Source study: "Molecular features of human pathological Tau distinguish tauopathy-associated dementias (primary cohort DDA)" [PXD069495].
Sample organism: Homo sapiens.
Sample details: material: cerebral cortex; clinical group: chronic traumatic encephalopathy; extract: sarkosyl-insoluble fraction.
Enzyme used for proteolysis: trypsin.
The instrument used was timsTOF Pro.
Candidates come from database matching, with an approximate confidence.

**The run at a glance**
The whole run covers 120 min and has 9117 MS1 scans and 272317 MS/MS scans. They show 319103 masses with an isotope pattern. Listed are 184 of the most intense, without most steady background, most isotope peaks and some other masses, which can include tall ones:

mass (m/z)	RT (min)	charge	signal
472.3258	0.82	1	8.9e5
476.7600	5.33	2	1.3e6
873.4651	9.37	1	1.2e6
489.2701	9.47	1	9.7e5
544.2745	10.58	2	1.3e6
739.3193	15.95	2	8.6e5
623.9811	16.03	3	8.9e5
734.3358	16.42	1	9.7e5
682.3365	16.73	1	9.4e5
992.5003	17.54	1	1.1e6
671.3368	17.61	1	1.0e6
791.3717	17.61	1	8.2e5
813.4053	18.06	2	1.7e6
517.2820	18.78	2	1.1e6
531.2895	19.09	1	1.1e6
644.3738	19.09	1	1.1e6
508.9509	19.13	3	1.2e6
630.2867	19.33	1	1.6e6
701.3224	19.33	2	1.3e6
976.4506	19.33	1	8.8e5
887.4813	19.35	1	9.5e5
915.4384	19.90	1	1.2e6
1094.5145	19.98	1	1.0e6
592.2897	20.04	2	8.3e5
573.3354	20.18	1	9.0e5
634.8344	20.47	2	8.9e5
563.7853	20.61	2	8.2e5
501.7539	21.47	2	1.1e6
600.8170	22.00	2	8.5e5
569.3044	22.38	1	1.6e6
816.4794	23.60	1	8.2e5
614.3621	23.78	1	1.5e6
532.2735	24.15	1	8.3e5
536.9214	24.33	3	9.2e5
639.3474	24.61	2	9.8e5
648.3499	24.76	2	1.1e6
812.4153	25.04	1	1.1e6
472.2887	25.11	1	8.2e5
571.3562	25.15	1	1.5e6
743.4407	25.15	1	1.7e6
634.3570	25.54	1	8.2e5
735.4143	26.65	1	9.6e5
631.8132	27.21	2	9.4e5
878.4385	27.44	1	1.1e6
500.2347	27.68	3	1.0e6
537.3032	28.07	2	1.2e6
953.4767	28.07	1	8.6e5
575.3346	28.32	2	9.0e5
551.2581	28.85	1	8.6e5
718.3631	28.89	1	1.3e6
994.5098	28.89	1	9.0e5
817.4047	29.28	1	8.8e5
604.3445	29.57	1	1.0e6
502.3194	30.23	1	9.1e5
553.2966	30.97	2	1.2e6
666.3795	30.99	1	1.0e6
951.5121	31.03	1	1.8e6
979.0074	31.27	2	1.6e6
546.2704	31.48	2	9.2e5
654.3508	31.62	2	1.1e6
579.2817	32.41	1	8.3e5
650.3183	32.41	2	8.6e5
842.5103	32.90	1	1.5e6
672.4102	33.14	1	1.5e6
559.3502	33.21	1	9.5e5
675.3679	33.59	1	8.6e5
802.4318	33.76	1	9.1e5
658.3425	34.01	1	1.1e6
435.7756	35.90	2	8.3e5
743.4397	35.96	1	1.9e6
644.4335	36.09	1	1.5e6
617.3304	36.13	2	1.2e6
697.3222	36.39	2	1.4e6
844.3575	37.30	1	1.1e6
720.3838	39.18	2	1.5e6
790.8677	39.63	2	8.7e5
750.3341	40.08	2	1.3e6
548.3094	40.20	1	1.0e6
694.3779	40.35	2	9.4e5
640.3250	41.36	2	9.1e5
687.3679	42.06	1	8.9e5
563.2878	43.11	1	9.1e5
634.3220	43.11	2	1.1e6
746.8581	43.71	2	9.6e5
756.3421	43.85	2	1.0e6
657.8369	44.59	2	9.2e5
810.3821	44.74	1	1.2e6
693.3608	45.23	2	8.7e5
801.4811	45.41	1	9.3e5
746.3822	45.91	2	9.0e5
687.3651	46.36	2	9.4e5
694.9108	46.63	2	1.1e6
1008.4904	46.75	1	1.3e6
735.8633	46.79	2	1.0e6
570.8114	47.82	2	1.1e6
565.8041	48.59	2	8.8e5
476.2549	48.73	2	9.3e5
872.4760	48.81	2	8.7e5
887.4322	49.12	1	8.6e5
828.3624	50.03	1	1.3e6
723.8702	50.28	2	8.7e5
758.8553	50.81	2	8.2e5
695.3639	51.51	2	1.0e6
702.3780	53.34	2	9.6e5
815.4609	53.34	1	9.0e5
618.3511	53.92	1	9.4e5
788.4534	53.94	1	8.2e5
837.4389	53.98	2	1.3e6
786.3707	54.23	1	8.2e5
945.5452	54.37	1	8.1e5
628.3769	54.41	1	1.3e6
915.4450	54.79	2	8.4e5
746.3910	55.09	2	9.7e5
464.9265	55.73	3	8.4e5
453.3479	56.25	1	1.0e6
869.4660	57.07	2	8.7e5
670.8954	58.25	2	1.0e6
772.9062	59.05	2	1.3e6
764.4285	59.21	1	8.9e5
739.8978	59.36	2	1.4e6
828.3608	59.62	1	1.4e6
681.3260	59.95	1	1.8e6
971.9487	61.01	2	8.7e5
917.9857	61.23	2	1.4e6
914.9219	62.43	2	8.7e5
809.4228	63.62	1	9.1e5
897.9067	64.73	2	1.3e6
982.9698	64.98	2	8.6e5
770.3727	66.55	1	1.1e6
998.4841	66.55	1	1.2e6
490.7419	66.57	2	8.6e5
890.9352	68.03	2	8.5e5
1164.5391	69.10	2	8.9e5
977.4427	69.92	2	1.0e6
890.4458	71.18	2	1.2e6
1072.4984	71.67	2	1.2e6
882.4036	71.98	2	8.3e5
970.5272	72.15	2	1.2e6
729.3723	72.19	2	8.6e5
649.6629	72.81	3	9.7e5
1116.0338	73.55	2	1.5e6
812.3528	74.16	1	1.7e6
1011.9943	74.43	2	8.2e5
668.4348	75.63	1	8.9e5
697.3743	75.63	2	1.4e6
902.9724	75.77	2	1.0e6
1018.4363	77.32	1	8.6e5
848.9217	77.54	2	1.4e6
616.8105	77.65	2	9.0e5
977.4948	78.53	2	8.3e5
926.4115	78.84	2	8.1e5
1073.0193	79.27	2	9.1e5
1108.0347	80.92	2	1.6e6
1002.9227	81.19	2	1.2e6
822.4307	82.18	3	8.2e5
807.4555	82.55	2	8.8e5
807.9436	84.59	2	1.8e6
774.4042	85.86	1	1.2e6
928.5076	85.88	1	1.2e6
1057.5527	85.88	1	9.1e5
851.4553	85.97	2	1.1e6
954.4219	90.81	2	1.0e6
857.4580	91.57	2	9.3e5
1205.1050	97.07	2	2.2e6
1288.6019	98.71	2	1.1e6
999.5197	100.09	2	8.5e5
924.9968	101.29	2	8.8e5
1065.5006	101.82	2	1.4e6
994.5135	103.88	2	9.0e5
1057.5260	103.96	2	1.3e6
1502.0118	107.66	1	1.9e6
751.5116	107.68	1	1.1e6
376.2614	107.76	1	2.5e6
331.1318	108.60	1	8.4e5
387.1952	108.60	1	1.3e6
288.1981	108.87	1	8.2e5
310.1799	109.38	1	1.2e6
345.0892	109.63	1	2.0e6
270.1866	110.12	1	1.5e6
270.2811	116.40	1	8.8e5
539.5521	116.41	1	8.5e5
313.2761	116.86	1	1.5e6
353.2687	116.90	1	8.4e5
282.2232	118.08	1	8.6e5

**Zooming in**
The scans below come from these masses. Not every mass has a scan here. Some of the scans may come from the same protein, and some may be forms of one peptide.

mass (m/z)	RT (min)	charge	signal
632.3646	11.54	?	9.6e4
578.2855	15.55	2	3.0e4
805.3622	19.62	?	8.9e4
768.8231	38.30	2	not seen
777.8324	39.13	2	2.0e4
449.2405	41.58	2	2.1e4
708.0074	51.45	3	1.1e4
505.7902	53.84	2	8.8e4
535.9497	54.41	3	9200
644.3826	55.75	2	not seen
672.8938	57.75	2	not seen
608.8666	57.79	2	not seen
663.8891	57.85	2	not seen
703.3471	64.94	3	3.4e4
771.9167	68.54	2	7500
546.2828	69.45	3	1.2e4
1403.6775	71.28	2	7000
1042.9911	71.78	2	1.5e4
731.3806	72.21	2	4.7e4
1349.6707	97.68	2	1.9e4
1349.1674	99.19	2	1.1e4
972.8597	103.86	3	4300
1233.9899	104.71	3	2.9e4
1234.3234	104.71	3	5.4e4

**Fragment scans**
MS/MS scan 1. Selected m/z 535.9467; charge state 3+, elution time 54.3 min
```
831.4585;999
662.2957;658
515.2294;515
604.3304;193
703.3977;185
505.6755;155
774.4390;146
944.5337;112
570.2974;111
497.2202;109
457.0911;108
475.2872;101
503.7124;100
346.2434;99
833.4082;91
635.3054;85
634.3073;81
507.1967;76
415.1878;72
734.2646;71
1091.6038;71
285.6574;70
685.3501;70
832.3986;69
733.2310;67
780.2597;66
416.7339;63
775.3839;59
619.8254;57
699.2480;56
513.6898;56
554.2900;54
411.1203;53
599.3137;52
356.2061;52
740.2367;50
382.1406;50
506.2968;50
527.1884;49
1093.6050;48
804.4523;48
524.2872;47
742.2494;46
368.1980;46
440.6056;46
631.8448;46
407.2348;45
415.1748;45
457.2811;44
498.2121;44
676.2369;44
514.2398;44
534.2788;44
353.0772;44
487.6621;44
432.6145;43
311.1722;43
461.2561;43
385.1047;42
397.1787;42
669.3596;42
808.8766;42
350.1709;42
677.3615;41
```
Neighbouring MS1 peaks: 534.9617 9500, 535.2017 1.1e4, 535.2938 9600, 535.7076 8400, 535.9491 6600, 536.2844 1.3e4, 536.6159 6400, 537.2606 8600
What each peak is: y3 at 346.2434; b4 at 368.1980; y8-H2O^2+ at 407.2348; y4-H2O at 457.2811; y4 at 475.2872; b5-H2O at 497.2202; b5 at 515.2294; y5 at 604.3304; y11^2+ at 619.8254; b6 at 662.2957; y6 at 703.3977; y7 at 774.4390; b7 at 775.3839; y8 at 831.4585; b8 at 832.3986; y9 at 944.5337; y10 at 1091.6038
Candidate sequences:
1) QAVS[Dehydrated]M[Oxidation]FLGAVEEAKK - highly likely, 85%
2) something unlisted - less likely, 15%
Source protein: Alpha-aminoadipic semialdehyde dehydrogenase (ALDH7A1, P49419)

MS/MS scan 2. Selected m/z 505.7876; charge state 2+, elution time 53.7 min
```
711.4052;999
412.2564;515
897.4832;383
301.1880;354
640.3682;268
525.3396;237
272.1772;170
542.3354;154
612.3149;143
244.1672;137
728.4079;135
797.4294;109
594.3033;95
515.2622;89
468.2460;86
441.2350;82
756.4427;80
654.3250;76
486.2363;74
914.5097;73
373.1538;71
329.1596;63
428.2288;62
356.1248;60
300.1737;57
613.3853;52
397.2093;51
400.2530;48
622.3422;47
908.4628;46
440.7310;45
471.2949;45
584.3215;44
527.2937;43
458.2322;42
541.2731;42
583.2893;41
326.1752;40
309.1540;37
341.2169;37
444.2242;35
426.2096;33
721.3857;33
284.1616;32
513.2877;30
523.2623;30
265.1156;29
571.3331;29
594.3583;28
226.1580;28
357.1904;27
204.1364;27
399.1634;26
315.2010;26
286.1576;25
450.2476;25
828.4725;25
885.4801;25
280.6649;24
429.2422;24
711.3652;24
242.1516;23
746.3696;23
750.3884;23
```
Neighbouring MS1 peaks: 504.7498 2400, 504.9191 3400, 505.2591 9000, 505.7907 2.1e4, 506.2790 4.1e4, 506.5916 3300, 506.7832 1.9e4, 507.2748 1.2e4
What each peak is: y2 at 244.1672; a2 at 272.1772; b2 at 300.1737; y3 at 315.2010; internal-WAD at 373.1538; internal-ADIP at 397.2093; y4 at 412.2564; y8-NH3^2+ at 440.7310; b4 at 486.2363; y5 at 525.3396; y6 at 640.3682; y7 at 711.4052; y8 at 897.4832
Candidate sequences:
1) IWADIPAPK - almost certain, 99%
Source protein: Alpha-aminoadipic semialdehyde dehydrogenase (ALDH7A1, P49419)

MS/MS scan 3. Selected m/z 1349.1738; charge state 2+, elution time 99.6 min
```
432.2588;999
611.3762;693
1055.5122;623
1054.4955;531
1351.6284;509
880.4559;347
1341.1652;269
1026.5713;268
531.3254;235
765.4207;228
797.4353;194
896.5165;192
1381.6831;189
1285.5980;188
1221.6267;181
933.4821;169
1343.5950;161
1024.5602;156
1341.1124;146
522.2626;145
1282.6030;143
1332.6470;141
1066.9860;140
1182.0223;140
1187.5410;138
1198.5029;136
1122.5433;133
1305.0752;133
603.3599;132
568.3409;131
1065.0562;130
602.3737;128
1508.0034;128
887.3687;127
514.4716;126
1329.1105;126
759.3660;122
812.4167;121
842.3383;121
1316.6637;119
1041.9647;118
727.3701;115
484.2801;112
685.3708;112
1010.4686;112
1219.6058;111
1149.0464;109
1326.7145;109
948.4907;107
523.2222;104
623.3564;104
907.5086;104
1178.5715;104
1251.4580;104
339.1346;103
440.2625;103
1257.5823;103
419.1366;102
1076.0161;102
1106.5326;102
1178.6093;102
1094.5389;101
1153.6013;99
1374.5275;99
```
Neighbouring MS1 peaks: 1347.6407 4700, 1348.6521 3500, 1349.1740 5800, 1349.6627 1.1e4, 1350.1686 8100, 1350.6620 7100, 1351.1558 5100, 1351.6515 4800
What each peak is: y4 at 432.2588; y5 at 531.3254; y6 at 602.3737; b6 at 611.3762; y7 at 765.4207; b8 at 797.4353; y8 at 880.4559; b9 at 896.5165; b10 at 1024.5602; y9 at 1054.4955; b11 at 1153.6013; y11 at 1282.6030; b12 at 1316.6637; y12 at 1381.6831
Candidate sequences:
1) ILVEGVGEVQEYVDIC[Propionamide]DYAVGLSR - almost certain, 99%
Source protein: Alpha-aminoadipic semialdehyde dehydrogenase (ALDH7A1, P49419)

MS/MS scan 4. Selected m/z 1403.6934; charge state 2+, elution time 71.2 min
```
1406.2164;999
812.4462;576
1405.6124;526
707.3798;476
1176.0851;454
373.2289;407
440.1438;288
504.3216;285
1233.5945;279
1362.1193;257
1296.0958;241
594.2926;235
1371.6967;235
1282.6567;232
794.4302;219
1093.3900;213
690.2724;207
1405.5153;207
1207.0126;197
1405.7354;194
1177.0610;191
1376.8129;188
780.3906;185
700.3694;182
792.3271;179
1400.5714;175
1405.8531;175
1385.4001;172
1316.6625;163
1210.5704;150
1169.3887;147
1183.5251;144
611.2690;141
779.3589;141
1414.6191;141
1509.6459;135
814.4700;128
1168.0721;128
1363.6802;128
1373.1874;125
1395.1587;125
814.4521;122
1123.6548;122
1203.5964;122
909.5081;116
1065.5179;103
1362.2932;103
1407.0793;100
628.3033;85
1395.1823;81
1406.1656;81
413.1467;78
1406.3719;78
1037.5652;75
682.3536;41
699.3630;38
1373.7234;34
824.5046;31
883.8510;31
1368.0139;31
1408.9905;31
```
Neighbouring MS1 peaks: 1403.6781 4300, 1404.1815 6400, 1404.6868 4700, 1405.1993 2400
What each peak is: y6 at 594.2926; b6-NH3 at 682.3536; b6 at 699.3630; y7 at 707.3798; b7-H2O at 794.4302; b7 at 812.4462; b8 at 909.5081; b10 at 1037.5652; b23-H2O^2+ at 1177.0610; parent-CH4SO^2+ at 1371.6967; parent-NH3^2+ at 1395.1823
Candidate sequences:
1) VLEDNKLPGAIC[Propionamide]SLTC[Propionamide]GGADIGTAM[Oxidation]AK - about even, 60%
2) something unlisted - about even, 40%
Source protein: Alpha-aminoadipic semialdehyde dehydrogenase (ALDH7A1, P49419), if the peptide is right

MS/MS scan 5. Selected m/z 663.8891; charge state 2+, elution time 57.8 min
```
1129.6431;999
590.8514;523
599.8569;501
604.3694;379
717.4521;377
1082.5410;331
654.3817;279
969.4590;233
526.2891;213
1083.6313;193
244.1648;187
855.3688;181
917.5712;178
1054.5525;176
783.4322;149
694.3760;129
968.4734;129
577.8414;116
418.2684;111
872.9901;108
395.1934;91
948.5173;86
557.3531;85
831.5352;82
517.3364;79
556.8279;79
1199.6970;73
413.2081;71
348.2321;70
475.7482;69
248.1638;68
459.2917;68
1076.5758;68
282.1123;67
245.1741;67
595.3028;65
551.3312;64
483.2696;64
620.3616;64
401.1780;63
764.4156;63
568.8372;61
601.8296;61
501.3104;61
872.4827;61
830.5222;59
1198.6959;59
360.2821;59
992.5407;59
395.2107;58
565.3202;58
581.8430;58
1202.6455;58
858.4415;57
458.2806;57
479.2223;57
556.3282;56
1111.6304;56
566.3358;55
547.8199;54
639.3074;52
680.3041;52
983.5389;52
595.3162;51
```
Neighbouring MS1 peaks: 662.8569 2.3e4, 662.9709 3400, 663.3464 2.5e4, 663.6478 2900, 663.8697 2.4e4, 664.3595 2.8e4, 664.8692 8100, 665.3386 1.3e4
What each peak is: y2 at 248.1638; y4 at 418.2684; y9^2+ at 459.2917; b6-H2O at 479.2223; y5 at 517.3364; y11^2+ at 551.3312; y12-H2O^2+ at 590.8514; y12^2+ at 599.8569; y6 at 604.3694; y7 at 717.4521; y9 at 917.5712; y12 at 1198.6959; y12 iso1 at 1199.6970
Candidate sequences:
1) GAPTT[Dehydrated]SLISVAVTK - about even, 45%
2) GAPT[Dehydrated]TSLISVAVTK - about even, 45%
Source protein: Alpha-aminoadipic semialdehyde dehydrogenase (ALDH7A1, P49419)

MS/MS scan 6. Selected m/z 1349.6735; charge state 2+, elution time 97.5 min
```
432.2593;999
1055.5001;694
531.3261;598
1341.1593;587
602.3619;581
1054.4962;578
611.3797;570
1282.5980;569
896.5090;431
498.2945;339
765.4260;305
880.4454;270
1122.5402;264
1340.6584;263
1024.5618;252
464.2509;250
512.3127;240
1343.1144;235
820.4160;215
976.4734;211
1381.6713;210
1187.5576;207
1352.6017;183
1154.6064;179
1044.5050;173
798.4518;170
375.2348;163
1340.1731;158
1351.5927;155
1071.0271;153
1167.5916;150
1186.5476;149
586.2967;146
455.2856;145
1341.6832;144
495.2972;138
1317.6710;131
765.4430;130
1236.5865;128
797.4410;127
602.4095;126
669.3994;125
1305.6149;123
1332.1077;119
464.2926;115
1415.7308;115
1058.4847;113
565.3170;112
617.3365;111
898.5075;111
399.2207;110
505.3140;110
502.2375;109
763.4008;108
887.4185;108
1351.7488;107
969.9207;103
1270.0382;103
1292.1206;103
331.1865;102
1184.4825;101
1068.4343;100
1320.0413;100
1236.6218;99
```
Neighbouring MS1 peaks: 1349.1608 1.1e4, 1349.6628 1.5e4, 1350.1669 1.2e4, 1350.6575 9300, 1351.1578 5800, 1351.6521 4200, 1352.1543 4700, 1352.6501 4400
What each peak is: y3 at 375.2348; internal-LVEG at 399.2207; y4 at 432.2593; b4 at 455.2856; b5 at 512.3127; y5 at 531.3261; y6 at 602.3619; b6 at 611.3797; y7 at 765.4260; b8 at 797.4410; y8 at 880.4454; b9 at 896.5090; b10 at 1024.5618; y9 at 1054.4962; y9 iso1 at 1055.5001; y10 at 1167.5916; y21^2+ at 1186.5476; y11 at 1282.5980; parent-H2O^2+ at 1340.1731; parent-NH3^2+ at 1340.6584; parent-NH3^2+ iso1 at 1341.1593; y12 at 1381.6713; b13 at 1415.7308
Candidate sequences:
1) ILVEGVGEVQEYVDIC[Propionamide]DYAVGLSR as its M+1 isotope - about even, 50%
2) ILVEGVGEVQ[Deamidated]EYVDIC[Propionamide]DYAVGLSR - less likely, 35%
3) something unlisted - less likely, 15%
Source protein: Alpha-aminoadipic semialdehyde dehydrogenase (ALDH7A1, P49419)

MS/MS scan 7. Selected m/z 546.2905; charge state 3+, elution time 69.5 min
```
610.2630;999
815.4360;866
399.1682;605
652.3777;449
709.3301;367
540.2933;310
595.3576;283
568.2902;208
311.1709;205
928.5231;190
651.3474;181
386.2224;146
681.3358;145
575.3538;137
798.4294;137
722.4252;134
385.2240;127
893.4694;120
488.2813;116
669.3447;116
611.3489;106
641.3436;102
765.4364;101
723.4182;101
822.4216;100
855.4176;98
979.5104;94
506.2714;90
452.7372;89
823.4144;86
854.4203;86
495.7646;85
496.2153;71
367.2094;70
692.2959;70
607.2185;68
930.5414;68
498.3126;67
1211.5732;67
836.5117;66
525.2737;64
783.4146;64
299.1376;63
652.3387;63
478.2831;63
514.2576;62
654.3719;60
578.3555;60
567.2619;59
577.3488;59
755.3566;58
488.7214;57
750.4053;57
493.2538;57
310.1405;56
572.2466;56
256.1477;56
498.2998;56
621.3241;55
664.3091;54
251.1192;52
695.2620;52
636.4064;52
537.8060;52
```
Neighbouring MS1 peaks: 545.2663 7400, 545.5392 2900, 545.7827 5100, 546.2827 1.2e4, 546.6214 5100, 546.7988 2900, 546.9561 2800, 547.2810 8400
What each peak is: a2 at 256.1477; internal-PNV at 311.1709; y3-H2O at 367.2094; y3 at 385.2240; b3 at 399.1682; b4 at 496.2153; y4 at 498.2998; parent-H2O^3+ at 540.2933; y5-H2O at 577.3488; y5 at 595.3576; b5 at 610.2630; y6 at 652.3777; a6 at 681.3358; b6-NH3 at 692.2959; b6 at 709.3301; y7-NH3 at 798.4294; y7 at 815.4360; b7 at 822.4216; y8 at 928.5231
Candidate sequences:
1) PWDPNVLYGPLHTK - almost certain, 99%
Source protein: Alpha-aminoadipic semialdehyde dehydrogenase (ALDH7A1, P49419)

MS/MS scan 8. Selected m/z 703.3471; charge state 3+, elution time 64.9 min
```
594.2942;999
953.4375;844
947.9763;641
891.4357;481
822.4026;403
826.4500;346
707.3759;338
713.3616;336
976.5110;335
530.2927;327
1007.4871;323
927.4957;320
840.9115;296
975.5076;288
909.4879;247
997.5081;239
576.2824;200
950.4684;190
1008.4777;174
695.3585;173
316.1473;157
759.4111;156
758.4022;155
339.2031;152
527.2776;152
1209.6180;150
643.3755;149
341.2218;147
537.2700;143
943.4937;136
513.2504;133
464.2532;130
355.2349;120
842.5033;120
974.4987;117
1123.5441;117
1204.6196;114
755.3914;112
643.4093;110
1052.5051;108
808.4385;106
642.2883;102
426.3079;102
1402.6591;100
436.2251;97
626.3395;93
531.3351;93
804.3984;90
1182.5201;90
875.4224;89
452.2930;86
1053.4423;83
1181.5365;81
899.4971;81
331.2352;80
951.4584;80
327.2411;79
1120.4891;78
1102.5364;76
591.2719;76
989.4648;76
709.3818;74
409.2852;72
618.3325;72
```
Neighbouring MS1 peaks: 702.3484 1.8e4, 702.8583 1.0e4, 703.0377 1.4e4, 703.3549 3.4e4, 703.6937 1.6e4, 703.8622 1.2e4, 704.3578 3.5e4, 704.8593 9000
What each peak is: b4 at 339.2031; y4 at 436.2251; b5 at 452.2930; internal-PGAIC[Propionamide] at 513.2504; y6-CH4SO at 530.2927; y5 at 537.2700; y6-H2O at 576.2824; y12^2+ at 591.2719; y6 at 594.2942; b6 at 626.3395; y7-CH4SO at 643.3755; b7-H2O at 695.3585; y7 at 707.3759; b7 at 713.3616; y8-CH4SO at 758.4022; y8-H2O at 804.3984; b8-H2O at 808.4385; y8 at 822.4026; b8 at 826.4500; y9-H2O at 875.4224; b9-H2O at 909.4879; b9 at 927.4957; y11-CH4SO at 943.4937; y10 at 950.4684; y11-H2O at 989.4648; y11 at 1007.4871; y12 at 1181.5365
Candidate sequences:
1) LPGAIC[Propionamide]SLTC[Propionamide]GGADIGTAM[Oxidation]AK - almost certain, 99%
Source protein: Alpha-aminoadipic semialdehyde dehydrogenase (ALDH7A1, P49419)

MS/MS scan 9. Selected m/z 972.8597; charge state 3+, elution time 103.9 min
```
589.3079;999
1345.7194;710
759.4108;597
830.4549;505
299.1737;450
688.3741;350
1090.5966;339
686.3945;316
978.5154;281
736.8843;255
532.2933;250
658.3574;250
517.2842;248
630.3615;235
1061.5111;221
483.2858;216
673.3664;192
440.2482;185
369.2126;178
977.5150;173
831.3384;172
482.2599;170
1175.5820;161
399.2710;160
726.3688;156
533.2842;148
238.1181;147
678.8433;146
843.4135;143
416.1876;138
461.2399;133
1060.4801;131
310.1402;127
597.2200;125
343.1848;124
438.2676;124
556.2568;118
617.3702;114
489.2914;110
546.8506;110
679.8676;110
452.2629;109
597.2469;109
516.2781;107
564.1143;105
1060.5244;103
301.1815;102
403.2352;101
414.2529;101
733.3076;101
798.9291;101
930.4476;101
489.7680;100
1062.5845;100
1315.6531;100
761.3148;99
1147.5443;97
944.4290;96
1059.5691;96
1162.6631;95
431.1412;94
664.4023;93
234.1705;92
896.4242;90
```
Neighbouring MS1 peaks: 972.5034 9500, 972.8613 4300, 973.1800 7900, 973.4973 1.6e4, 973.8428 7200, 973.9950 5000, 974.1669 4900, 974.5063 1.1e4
What each peak is: b3 at 299.1737; internal-PSAL at 369.2126; internal-ALFA at 403.2352; internal-EDAD at 431.1412; internal-IAFE at 461.2399; b5 at 483.2858; internal-PSALF at 516.2781; y5 at 532.2933; y6 at 589.3079; b6 at 630.3615; y14^2+ at 673.3664; y7 at 688.3741; b7 at 759.4108; y9 at 830.4549; y10 at 977.5150; b10 at 1060.4801; y11 at 1090.5966; y14 at 1345.7194
Candidate sequences:
1) NAIIAFEDADLSLVVPSALFAAVGTAGQR - highly likely, 90%
Source protein: Alpha-aminoadipic semialdehyde dehydrogenase (ALDH7A1, P49419)

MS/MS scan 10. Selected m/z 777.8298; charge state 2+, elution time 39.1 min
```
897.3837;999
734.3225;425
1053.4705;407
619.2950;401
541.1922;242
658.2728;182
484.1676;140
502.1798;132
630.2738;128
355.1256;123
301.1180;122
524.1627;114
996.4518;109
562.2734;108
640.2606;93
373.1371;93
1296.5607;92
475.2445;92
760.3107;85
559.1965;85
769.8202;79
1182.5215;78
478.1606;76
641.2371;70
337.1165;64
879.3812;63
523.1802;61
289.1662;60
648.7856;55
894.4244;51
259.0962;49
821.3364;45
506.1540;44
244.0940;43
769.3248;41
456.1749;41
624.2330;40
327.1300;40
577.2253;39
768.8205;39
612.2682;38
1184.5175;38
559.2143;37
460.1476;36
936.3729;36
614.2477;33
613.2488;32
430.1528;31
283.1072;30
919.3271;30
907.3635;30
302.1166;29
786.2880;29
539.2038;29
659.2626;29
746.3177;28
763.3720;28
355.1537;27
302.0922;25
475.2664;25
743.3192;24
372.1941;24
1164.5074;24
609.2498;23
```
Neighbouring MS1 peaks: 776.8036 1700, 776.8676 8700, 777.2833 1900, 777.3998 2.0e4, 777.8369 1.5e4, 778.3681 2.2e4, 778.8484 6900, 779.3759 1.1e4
What each peak is: internal-EN at 244.0940; b2 at 259.0962; internal-NEG-H2O at 283.1072; y3 at 289.1662; internal-NEG at 301.1180; b3-H2O at 355.1256; b3 at 373.1371; y4 at 475.2445; b4-H2O at 484.1676; b4 at 502.1798; b5-H2O at 541.1922; b5 at 559.1965; y5 at 562.2734; y6 at 619.2950; a6 at 630.2738; b6-H2O at 640.2606; b6-NH3 at 641.2371; y12^2+ at 648.7856; b6 at 658.2728; y7 at 734.3225; parent-H2O^2+ at 768.8205; parent-NH3^2+ at 769.3248; b7 at 821.3364; y8-H2O at 879.3812; y8 at 897.3837; b8-NH3 at 919.3271; b8 at 936.3729; y9 at 996.4518; y10 at 1053.4705; y11-H2O at 1164.5074; y11 at 1182.5215; y12 at 1296.5607
Candidate sequences:
1) EENEGVYN[Deamidated]GSWGGR - almost certain, 99%
Source protein: Alpha-aminoadipic semialdehyde dehydrogenase (ALDH7A1, P49419)

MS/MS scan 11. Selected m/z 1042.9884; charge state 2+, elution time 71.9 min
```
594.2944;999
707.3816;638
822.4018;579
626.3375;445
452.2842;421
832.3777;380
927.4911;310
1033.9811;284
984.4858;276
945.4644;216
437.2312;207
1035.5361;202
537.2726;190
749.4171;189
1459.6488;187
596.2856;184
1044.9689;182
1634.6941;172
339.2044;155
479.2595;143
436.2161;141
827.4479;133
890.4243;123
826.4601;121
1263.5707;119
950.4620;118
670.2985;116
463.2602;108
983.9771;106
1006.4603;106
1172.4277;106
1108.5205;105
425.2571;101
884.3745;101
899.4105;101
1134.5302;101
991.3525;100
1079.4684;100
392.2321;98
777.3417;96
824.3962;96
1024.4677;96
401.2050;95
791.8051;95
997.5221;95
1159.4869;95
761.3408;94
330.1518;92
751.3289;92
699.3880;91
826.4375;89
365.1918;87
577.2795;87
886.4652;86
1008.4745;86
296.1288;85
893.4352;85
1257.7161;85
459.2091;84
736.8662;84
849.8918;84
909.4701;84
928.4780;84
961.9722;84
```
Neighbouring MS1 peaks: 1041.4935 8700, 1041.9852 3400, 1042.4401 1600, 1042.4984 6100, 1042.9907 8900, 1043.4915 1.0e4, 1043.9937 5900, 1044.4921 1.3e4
Against scan 8, the neutral mass is about 23.06 Da lighter. The peaks in common include scan 8's b8, b9, y4, y5, y6, y7, y8 and y10.
What each peak is: b4 at 339.2044; y3 at 365.1918; y4 at 436.2161; b5 at 452.2842; y5 at 537.2726; y6 at 594.2944; b6 at 626.3375; y7 at 707.3816; y8 at 822.4018; b8 at 826.4601; y10-CH4SO at 886.4652; y9 at 893.4352; b9-H2O at 909.4701; b9 at 927.4911; y10 at 950.4620; parent-H2O^2+ at 1033.9811; b13 at 1263.5707; y15 at 1459.6488
Candidate sequences:
1) LPGAIC[Propionamide]SLTC[Trioxidation]GGADIGTAM[Oxidation]AK - highly likely, 85%
2) something unlisted - less likely, 15%
Source protein: Alpha-aminoadipic semialdehyde dehydrogenase (ALDH7A1, P49419)

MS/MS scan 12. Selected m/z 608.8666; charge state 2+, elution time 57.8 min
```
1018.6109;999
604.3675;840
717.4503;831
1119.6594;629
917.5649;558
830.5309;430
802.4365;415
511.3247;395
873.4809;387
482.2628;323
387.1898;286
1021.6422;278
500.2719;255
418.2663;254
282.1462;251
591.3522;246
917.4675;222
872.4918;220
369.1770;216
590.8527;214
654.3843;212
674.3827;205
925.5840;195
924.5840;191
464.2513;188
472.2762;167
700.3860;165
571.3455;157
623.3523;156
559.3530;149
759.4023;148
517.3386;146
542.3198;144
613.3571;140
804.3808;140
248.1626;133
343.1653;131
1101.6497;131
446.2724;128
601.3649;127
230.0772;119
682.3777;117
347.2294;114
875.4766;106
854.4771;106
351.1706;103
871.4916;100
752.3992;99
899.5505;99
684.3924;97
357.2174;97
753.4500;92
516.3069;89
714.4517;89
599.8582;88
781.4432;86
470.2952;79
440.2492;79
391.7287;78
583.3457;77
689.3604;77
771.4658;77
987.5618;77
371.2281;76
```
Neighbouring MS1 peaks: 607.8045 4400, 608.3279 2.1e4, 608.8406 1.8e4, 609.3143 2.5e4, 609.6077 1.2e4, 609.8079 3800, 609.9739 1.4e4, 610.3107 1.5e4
What each peak is: y2 at 248.1626; b3-H2O at 282.1462; y3 at 347.2294; b4-H2O at 369.1770; internal-ISVA at 371.2281; b4 at 387.1898; y4 at 418.2663; a5 at 472.2762; b5-H2O at 482.2628; b5 at 500.2719; y5 at 517.3386; parent-H2O^2+ at 599.8582; y6 at 604.3675; b6 at 613.3571; b7-H2O at 682.3777; b7 at 700.3860; y7 at 717.4503; b8-H2O at 781.4432; y8 at 830.5309; y9-H2O at 899.5505; y9 at 917.5649; y10 at 1018.6109; y11-H2O at 1101.6497; y11 at 1119.6594
Candidate sequences:
1) PTTSLISVAVTK - almost certain, 99%
Source protein: Alpha-aminoadipic semialdehyde dehydrogenase (ALDH7A1, P49419)

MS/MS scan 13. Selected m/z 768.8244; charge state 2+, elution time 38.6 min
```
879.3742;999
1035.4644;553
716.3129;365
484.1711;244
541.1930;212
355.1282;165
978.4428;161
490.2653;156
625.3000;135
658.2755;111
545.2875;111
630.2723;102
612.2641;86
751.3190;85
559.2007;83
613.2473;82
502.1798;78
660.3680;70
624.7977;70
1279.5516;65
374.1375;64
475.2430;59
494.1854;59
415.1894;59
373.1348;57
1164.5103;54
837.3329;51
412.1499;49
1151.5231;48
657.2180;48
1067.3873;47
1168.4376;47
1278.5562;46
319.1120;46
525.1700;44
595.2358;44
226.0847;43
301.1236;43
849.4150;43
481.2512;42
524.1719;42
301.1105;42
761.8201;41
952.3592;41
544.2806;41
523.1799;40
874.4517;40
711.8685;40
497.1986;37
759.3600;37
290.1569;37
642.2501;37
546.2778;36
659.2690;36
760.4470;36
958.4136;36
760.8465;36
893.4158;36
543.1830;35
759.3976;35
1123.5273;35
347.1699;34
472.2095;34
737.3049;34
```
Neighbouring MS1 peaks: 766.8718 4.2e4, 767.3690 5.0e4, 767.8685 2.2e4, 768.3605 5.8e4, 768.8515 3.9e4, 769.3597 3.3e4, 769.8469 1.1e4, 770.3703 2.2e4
Compared with scan 10, this peptide measures about 18.01 Da lighter. Shared peaks include scan 10's b3, b4, b5, b6 and y4. Shifted by that mass: scan 10's y7 to 716.3129, y8 to 879.3742, y9 to 978.4428, y10 to 1035.4644, y11 to 1164.5103.
What each peak is: b3-H2O at 355.1282; b3 at 373.1348; y4 at 475.2430; b4-H2O at 484.1711; b4 at 502.1798; b5-H2O at 541.1930; b5 at 559.2007; a6 at 630.2723; b6 at 658.2755; y7 at 716.3129; y8 at 879.3742; y9 at 978.4428; y10 at 1035.4644; y11 at 1164.5103; y12 at 1278.5562; y12 iso1 at 1279.5516
Candidate sequences:
1) EENEGVYN[Ammonia-loss]GSWGGR - more likely than not, 70%
2) something unlisted - less likely, 30%
Source protein: Alpha-aminoadipic semialdehyde dehydrogenase (ALDH7A1, P49419), if the peptide is right

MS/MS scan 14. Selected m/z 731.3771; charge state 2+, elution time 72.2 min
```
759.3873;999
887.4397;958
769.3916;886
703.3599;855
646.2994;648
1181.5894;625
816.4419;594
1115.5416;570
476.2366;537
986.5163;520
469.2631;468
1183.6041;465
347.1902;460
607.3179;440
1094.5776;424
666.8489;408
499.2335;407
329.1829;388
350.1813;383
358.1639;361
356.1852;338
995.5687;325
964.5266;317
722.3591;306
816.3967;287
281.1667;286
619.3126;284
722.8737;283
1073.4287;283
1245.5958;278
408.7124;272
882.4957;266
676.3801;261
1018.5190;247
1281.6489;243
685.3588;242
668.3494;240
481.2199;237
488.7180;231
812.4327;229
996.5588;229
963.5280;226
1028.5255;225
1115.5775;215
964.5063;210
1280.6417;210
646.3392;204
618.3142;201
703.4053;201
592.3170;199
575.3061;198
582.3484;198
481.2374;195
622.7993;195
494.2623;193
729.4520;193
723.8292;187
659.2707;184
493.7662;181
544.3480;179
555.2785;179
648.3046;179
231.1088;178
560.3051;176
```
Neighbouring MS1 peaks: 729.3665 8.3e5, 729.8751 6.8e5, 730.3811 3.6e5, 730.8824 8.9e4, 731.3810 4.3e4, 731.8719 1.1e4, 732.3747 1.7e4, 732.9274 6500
What each peak is: -
Candidate sequences: no reliable match

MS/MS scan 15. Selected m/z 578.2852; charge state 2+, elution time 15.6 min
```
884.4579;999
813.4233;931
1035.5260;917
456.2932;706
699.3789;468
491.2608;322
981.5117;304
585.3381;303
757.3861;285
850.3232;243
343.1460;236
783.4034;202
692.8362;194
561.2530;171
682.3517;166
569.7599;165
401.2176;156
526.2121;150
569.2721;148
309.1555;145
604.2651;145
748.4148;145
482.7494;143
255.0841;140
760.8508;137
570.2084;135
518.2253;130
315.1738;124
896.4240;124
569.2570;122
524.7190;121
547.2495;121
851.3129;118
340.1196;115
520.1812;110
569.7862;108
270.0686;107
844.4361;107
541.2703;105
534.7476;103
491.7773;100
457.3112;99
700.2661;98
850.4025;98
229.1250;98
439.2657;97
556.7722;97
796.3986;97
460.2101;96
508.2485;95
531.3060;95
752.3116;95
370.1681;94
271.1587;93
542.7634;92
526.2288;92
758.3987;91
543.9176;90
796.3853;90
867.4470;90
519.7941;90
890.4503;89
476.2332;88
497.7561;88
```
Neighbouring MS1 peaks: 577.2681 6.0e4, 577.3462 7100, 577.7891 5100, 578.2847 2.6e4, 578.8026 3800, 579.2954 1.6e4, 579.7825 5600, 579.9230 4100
What each peak is: b3 at 343.1460; y4-NH3 at 439.2657; y4 at 456.2932; y9-NH3^2+ at 482.7494; y9^2+ at 491.2608; internal-PANNE at 526.2288; parent-H2O^2+ at 569.2721; y5 at 585.3381; y6-NH3 at 682.3517; y6 at 699.3789; b6 at 700.2661; y7-NH3 at 796.3986; y7 at 813.4233; y8 at 884.4579; y9 at 981.5117
Candidate sequences:
1) C[Propionamide]PANNEPIAR - almost certain, 99%
Source protein: Alpha-aminoadipic semialdehyde dehydrogenase (ALDH7A1, P49419)

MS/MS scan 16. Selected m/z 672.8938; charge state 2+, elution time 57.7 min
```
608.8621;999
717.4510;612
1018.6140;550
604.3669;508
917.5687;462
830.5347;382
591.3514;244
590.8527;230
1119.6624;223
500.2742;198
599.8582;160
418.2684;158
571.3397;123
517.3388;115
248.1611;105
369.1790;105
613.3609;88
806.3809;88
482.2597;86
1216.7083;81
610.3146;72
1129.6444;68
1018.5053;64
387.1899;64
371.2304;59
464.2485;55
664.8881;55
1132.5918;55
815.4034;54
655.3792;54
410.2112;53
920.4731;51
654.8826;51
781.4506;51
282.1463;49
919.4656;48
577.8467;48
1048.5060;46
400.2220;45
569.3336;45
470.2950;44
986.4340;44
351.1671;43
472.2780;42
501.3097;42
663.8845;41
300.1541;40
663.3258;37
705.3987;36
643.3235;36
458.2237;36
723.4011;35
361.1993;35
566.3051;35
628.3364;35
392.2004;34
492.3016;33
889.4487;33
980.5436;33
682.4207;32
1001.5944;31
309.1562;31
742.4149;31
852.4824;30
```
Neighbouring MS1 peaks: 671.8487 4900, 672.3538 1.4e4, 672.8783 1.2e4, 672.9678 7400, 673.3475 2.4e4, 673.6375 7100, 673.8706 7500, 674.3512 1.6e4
Compared with scan 12, this peptide measures about 128.05 Da heavier. Recurring here: that scan's y4, y5, y6, y7, y8, y9, y10 and y11. Moved by the same mass: scan 12's b5 to 628.3364 (b7 here).
What each peak is: y2 at 248.1611; internal-PTT-H2O at 282.1463; internal-PTT at 300.1541; b4-H2O at 309.1562; internal-ISVA at 371.2304; internal-PTTS at 387.1899; y4 at 418.2684; internal-PTTSL at 500.2742; y5 at 517.3388; y12-H2O^2+ at 599.8582; y6 at 604.3669; y12^2+ at 608.8621; b7-H2O at 610.3146; internal-PTTSLI at 613.3609; b7 at 628.3364; parent-H2O^2+ at 663.8845; y7 at 717.4510; b8-H2O at 723.4011; y8 at 830.5347; y9 at 917.5687; b11-H2O at 980.5436; y10-NH3 at 1001.5944; y10 at 1018.6140; y11 at 1119.6624; y12 at 1216.7083
Candidate sequences:
1) GAPTTSLISVAVTK - almost certain, 99%
Source protein: Alpha-aminoadipic semialdehyde dehydrogenase (ALDH7A1, P49419)

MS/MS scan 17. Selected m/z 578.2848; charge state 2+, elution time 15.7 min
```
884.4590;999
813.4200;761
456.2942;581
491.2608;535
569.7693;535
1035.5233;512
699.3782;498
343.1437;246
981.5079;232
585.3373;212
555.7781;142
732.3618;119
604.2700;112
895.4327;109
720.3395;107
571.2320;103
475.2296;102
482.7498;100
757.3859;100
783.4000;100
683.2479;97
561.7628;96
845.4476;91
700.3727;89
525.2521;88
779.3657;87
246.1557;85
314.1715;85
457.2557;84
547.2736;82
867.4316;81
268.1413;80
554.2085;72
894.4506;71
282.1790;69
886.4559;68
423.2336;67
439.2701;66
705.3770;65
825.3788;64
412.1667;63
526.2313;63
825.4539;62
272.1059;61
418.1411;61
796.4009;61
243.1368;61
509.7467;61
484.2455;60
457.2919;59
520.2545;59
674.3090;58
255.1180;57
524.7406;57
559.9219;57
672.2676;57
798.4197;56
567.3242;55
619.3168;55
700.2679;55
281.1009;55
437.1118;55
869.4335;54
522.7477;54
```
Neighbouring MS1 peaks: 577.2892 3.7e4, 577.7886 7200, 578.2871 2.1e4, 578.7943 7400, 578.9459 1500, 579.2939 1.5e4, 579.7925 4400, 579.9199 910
The same precursor as scan 15 and at about the same time. The peaks in common include that scan's b6, y4, y5, y6, y7, y8, y9 and y9^2+.
What each peak is: y2 at 246.1557; b2 at 272.1059; internal-PIA at 282.1790; b3 at 343.1437; y4-NH3 at 439.2701; y4 at 456.2942; y9-NH3^2+ at 482.7498; y9^2+ at 491.2608; b5-NH3 at 554.2085; y5-H2O at 567.3242; parent-NH3^2+ at 569.7693; b5 at 571.2320; y5 at 585.3373; b6-NH3 at 683.2479; y6 at 699.3782; b6 at 700.2679; y7-NH3 at 796.4009; y7 at 813.4200; y8-NH3 at 867.4316; y8 at 884.4590; y9 at 981.5079
Candidate sequences:
1) C[Propionamide]PANNEPIAR - almost certain, 99%
Source protein: Alpha-aminoadipic semialdehyde dehydrogenase (ALDH7A1, P49419)

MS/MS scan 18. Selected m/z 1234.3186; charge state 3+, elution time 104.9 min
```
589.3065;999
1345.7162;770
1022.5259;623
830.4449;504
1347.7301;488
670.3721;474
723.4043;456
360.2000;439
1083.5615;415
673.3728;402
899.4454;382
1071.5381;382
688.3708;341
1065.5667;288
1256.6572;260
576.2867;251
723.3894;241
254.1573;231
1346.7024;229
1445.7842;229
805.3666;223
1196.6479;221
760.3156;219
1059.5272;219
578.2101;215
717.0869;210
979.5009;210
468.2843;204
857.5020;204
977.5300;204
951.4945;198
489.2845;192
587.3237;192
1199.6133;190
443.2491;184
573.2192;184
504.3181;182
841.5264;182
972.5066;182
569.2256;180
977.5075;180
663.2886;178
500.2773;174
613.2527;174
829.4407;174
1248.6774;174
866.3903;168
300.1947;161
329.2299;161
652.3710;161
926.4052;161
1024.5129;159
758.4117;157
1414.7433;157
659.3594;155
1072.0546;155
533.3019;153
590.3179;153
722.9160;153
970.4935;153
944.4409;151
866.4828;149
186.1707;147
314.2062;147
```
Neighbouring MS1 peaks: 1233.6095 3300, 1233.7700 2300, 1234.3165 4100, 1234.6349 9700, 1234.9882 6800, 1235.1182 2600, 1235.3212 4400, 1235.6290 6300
Relative to scan 9, the neutral mass is about 784.38 Da heavier. The peaks in common include that scan's y6, y7, y9, y10, y14 and y14^2+. Shifted by that mass: that scan's b3 to 1083.5615 (b11 here), b6 to 1414.7433 (b14 here).
What each peak is: b3 at 314.2062; y3 at 360.2000; b4 at 443.2491; y6 at 589.3065; b7-H2O at 652.3710; b7 at 670.3721; y14^2+ at 673.3728; y7 at 688.3708; y9 at 830.4449; b9 at 899.4454; b10 at 970.4935; y10 at 977.5075; y20-H2O^2+ at 977.5300; b11-H2O at 1065.5667; b11 at 1083.5615; b12 at 1196.6479; y13 at 1248.6774; y14 at 1345.7162; b14 at 1414.7433
Candidate sequences:
1) SLLELGGNN[Deamidated]AIIAFEDADLSLVVPSALFAAVGTAGQR - more likely than not, 70%
2) SLLELGGN[Deamidated]NAIIAFEDADLSLVVPSALFAAVGTAGQR - less likely, 20%
Source protein: Alpha-aminoadipic semialdehyde dehydrogenase (ALDH7A1, P49419)

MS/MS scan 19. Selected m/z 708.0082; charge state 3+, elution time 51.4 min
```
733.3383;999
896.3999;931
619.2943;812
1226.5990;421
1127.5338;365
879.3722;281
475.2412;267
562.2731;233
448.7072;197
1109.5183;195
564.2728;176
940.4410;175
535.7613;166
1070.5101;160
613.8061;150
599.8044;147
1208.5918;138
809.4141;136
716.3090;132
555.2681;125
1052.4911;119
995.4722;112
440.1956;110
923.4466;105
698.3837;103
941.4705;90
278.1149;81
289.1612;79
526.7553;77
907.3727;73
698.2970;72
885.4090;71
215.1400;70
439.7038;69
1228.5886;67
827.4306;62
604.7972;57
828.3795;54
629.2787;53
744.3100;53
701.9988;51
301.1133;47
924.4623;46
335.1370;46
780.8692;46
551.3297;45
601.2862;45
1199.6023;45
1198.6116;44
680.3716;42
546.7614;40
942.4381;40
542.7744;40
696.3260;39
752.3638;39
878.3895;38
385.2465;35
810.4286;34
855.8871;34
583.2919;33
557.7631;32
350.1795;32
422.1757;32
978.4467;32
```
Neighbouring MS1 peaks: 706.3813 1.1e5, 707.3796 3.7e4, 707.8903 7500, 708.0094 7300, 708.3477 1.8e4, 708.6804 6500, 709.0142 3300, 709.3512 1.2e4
Compared with scan 10, this peptide measures about 567.36 Da heavier. The peaks in common include scan 10's y3, y4, y5 and y6.
What each peak is: a2 at 215.1400; internal-YN at 278.1149; y3 at 289.1612; internal-NEG at 301.1133; internal-YNG at 335.1370; y8-H2O^2+ at 439.7038; y8-NH3^2+ at 440.1956; y8^2+ at 448.7072; y4 at 475.2412; y10^2+ at 526.7553; b9^2+ at 535.7613; b5-H2O at 551.3297; b10-H2O^2+ at 555.2681; y5 at 562.2731; b10^2+ at 564.2728; y6-H2O at 601.2862; b11-H2O^2+ at 604.7972; b11^2+ at 613.8061; y6 at 619.2943; b6-H2O at 680.3716; b6 at 698.3837; parent-H2O^3+ at 701.9988; y7-NH3 at 716.3090; y7 at 733.3383; b13^2+ at 752.3638; b14^2+ at 780.8692; b7-H2O at 809.4141; b7 at 827.4306; y8-H2O at 878.3895; y8-NH3 at 879.3722; y8 at 896.3999; b8-H2O at 923.4466; y17^2+ at 940.4410; b8 at 941.4705; y9-NH3 at 978.4467; y9 at 995.4722; y10 at 1052.4911; b9 at 1070.5101; b10-H2O at 1109.5183; b10 at 1127.5338; a11 at 1198.6116; b11-H2O at 1208.5918; b11 at 1226.5990
Candidate sequences:
1) ELGLREENEGVYNGSWGGR - almost certain, 99%
Source protein: Alpha-aminoadipic semialdehyde dehydrogenase (ALDH7A1, P49419)

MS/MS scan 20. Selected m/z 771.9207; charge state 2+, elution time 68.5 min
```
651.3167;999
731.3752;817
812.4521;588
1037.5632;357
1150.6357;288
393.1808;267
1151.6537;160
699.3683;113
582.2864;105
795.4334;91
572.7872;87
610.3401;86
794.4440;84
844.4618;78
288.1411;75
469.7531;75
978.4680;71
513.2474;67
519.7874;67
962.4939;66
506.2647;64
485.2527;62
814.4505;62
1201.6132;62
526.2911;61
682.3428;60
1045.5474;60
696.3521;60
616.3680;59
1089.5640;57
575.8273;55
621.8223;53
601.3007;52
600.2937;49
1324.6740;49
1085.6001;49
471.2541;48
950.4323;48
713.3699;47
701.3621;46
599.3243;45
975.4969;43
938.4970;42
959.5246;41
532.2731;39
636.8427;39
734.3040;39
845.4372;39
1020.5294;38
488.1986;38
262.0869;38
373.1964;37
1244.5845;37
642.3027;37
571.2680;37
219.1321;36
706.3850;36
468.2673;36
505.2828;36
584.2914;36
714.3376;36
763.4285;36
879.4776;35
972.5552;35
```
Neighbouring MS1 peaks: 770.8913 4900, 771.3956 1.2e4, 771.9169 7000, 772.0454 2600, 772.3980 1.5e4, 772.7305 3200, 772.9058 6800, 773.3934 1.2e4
What each peak is: y2 at 219.1321; internal-C[Propionamide]S at 262.0869; y3 at 393.1808; internal-DNKL at 471.2541; y4 at 506.2647; internal-PGAIC[Propionamide] at 513.2474; b5 at 571.2680; b11^2+ at 575.8273; b6-NH3 at 682.3428; b6 at 699.3683; y7-H2O at 713.3699; y7 at 731.3752; b7-H2O at 794.4440; b7 at 812.4521; y8 at 844.4618; y9 at 972.5552; b10-NH3 at 1020.5294; b10 at 1037.5632
Candidate sequences:
1) VLEDNKLPGAIC[Propionamide]SL - almost certain, 99%
Source protein: Alpha-aminoadipic semialdehyde dehydrogenase (ALDH7A1, P49419)

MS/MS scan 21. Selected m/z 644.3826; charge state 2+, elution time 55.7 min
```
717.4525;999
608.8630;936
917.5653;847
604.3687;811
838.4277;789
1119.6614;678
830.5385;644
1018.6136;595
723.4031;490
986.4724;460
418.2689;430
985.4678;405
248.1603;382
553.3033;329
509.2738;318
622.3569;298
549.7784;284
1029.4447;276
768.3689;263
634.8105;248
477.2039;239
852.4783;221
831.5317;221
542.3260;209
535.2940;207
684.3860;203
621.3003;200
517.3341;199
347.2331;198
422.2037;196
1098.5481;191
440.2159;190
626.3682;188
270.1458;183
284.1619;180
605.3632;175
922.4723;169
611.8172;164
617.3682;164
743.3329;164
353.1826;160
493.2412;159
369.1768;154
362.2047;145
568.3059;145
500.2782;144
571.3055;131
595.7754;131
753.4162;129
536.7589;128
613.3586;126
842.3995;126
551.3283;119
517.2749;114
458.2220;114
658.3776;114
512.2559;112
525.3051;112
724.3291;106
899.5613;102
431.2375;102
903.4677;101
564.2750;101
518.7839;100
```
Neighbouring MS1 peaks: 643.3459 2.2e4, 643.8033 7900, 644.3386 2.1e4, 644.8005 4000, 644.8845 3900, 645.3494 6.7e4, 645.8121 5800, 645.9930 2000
Compared with scan 16, the neutral mass is about 57.02 Da lighter. Recurring here: that scan's y5, y6, y7, y8, y9, y10, y11 and y12^2+. Shifted by that mass: scan 16's b7 to 571.3055 (b6 here).
What each peak is: y2 at 248.1603; b3 at 270.1458; y3 at 347.2331; b4-H2O at 353.1826; y4 at 418.2689; b5-H2O at 440.2159; b5 at 458.2220; y5 at 517.3341; y11-H2O^2+ at 551.3283; b6-H2O at 553.3033; b6 at 571.3055; y6 at 604.3687; y12^2+ at 608.8630; internal-PTTSLI at 613.3586; b7 at 684.3860; y7 at 717.4525; b8-H2O at 753.4162; y8 at 830.5385; b9-H2O at 852.4783; y9-H2O at 899.5613; y9 at 917.5653; y10 at 1018.6136; y11 at 1119.6614
Candidate sequences:
1) APTTSLISVAVTK - almost certain, 99%
Source protein: Alpha-aminoadipic semialdehyde dehydrogenase (ALDH7A1, P49419)

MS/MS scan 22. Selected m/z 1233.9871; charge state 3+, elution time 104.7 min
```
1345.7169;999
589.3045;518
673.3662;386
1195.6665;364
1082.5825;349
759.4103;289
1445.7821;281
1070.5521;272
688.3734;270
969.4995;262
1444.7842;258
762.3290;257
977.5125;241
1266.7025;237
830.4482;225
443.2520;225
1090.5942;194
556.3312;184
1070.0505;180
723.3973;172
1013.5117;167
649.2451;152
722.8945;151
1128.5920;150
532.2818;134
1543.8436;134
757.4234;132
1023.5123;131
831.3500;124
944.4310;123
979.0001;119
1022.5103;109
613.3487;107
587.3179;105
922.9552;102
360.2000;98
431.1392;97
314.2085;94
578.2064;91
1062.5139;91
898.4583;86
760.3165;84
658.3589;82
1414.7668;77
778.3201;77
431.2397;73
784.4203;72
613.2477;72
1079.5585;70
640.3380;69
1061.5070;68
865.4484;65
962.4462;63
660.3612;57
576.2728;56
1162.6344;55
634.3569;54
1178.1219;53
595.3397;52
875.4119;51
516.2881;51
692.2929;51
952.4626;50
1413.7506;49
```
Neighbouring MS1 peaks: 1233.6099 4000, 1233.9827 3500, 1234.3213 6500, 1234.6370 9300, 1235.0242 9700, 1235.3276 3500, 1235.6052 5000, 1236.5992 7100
Relative to scan 9, this peptide measures about 783.38 Da heavier. Recurring here: scan 9's y5, y6, y7, y9, y10, y11, y14 and y14^2+. Moved by the same mass: that scan's b6 to 1413.7506 (b14 here).
What each peak is: b3 at 314.2085; y3 at 360.2000; internal-EDAD at 431.1392; y4 at 431.2397; b4 at 443.2520; y5 at 532.2818; b5 at 556.3312; internal-PSALFA at 587.3179; y6 at 589.3045; b6-H2O at 595.3397; b6 at 613.3487; y14^2+ at 673.3662; y7 at 688.3734; y15^2+ at 722.8945; y15^2+ iso1 at 723.3973; y8 at 759.4103; b8 at 784.4203; y9 at 830.4482; b9 at 898.4583; b10-NH3 at 952.4626; b10 at 969.4995; y10 at 977.5125; y22-H2O^2+ at 1070.5521; y22^2+ at 1079.5585; b11 at 1082.5825; y11 at 1090.5942; b12 at 1195.6665; b13 at 1266.7025; y14 at 1345.7169; b14 at 1413.7506; y15 at 1444.7842; y15 iso1 at 1445.7821; y16 at 1543.8436
Candidate sequences:
1) SLLELGGNNAIIAFEDADLSLVVPSALFAAVGTAGQR - almost certain, 99%
Source protein: Alpha-aminoadipic semialdehyde dehydrogenase (ALDH7A1, P49419)

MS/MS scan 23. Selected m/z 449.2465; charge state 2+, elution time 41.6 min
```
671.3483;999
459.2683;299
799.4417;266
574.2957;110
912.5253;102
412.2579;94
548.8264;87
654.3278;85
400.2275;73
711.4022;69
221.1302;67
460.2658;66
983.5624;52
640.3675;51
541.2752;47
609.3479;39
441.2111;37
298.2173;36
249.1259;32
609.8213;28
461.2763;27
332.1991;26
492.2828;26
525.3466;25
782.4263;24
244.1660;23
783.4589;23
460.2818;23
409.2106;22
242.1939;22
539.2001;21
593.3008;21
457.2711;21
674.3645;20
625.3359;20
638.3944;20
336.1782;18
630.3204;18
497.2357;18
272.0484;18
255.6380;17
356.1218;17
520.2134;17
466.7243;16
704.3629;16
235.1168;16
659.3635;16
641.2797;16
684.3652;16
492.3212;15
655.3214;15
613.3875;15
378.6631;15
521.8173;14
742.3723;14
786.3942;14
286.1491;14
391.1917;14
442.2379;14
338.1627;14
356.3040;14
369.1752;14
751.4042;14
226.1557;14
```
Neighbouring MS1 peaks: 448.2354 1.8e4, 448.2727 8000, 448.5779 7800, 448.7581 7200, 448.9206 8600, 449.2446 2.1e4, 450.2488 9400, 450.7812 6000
Against scan 2, this peptide measures about 113.08 Da lighter. Recurring here: that scan's y2, y4, y5, y6 and y7.
What each peak is: y2-H2O at 226.1557; y2 at 244.1660; y4 at 412.2579; y5 at 525.3466; y6 at 640.3675; b6 at 654.3278; y7 at 711.4022
Candidate sequences:
1) WADIPAPK - highly likely, 85%
2) something unlisted - less likely, 15%
Source protein: Alpha-aminoadipic semialdehyde dehydrogenase (ALDH7A1, P49419)

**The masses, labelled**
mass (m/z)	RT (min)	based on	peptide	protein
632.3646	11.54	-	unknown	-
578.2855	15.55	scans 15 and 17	C[Propionamide]PANNEPIAR	ALDH7A1
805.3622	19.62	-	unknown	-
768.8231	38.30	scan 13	EENEGVYN[Ammonia-loss]GSWGGR (uncertain)	ALDH7A1, if the peptide is right
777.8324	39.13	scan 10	EENEGVYN[Deamidated]GSWGGR	ALDH7A1
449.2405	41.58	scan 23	WADIPAPK	ALDH7A1
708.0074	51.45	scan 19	ELGLREENEGVYNGSWGGR	ALDH7A1
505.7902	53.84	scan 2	IWADIPAPK	ALDH7A1
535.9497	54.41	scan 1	QAVS[Dehydrated]M[Oxidation]FLGAVEEAKK	ALDH7A1
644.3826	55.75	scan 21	APTTSLISVAVTK	ALDH7A1
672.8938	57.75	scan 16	GAPTTSLISVAVTK	ALDH7A1
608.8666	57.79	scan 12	PTTSLISVAVTK	ALDH7A1
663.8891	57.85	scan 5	GAPTT[Dehydrated]SLISVAVTK (site uncertain)	ALDH7A1
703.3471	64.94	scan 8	LPGAIC[Propionamide]SLTC[Propionamide]GGADIGTAM[Oxidation]AK	ALDH7A1
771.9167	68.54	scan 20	VLEDNKLPGAIC[Propionamide]SL	ALDH7A1
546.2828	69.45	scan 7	PWDPNVLYGPLHTK	ALDH7A1
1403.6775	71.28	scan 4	VLEDNKLPGAIC[Propionamide]SLTC[Propionamide]GGADIGTAM[Oxidation]AK (uncertain)	ALDH7A1, if the peptide is right
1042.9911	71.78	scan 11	LPGAIC[Propionamide]SLTC[Trioxidation]GGADIGTAM[Oxidation]AK	ALDH7A1
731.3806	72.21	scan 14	unknown	-
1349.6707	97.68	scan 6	ILVEGVGEVQEYVDIC[Propionamide]DYAVGLSR as its M+1 isotope (uncertain)	ALDH7A1
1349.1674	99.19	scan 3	ILVEGVGEVQEYVDIC[Propionamide]DYAVGLSR	ALDH7A1
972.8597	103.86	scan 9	NAIIAFEDADLSLVVPSALFAAVGTAGQR	ALDH7A1
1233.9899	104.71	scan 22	SLLELGGNNAIIAFEDADLSLVVPSALFAAVGTAGQR	ALDH7A1
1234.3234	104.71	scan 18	SLLELGGNN[Deamidated]AIIAFEDADLSLVVPSALFAAVGTAGQR (site uncertain)	ALDH7A1

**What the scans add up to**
- Scans 1, 2, 3, 5, 6, 7, 8, 9, 10, 11, 12, 15, 16, 17, 18, 19, 20, 21, 22 and 23: 15 peptides of Alpha-aminoadipic semialdehyde dehydrogenase (ALDH7A1, P49419). These scans cover residues 44-62, 70-79, 101-109, 139-162, 219-232, 237-263, 293-329 and 362-390 of its 539 residues. Scans 4 and 13 may belong here too.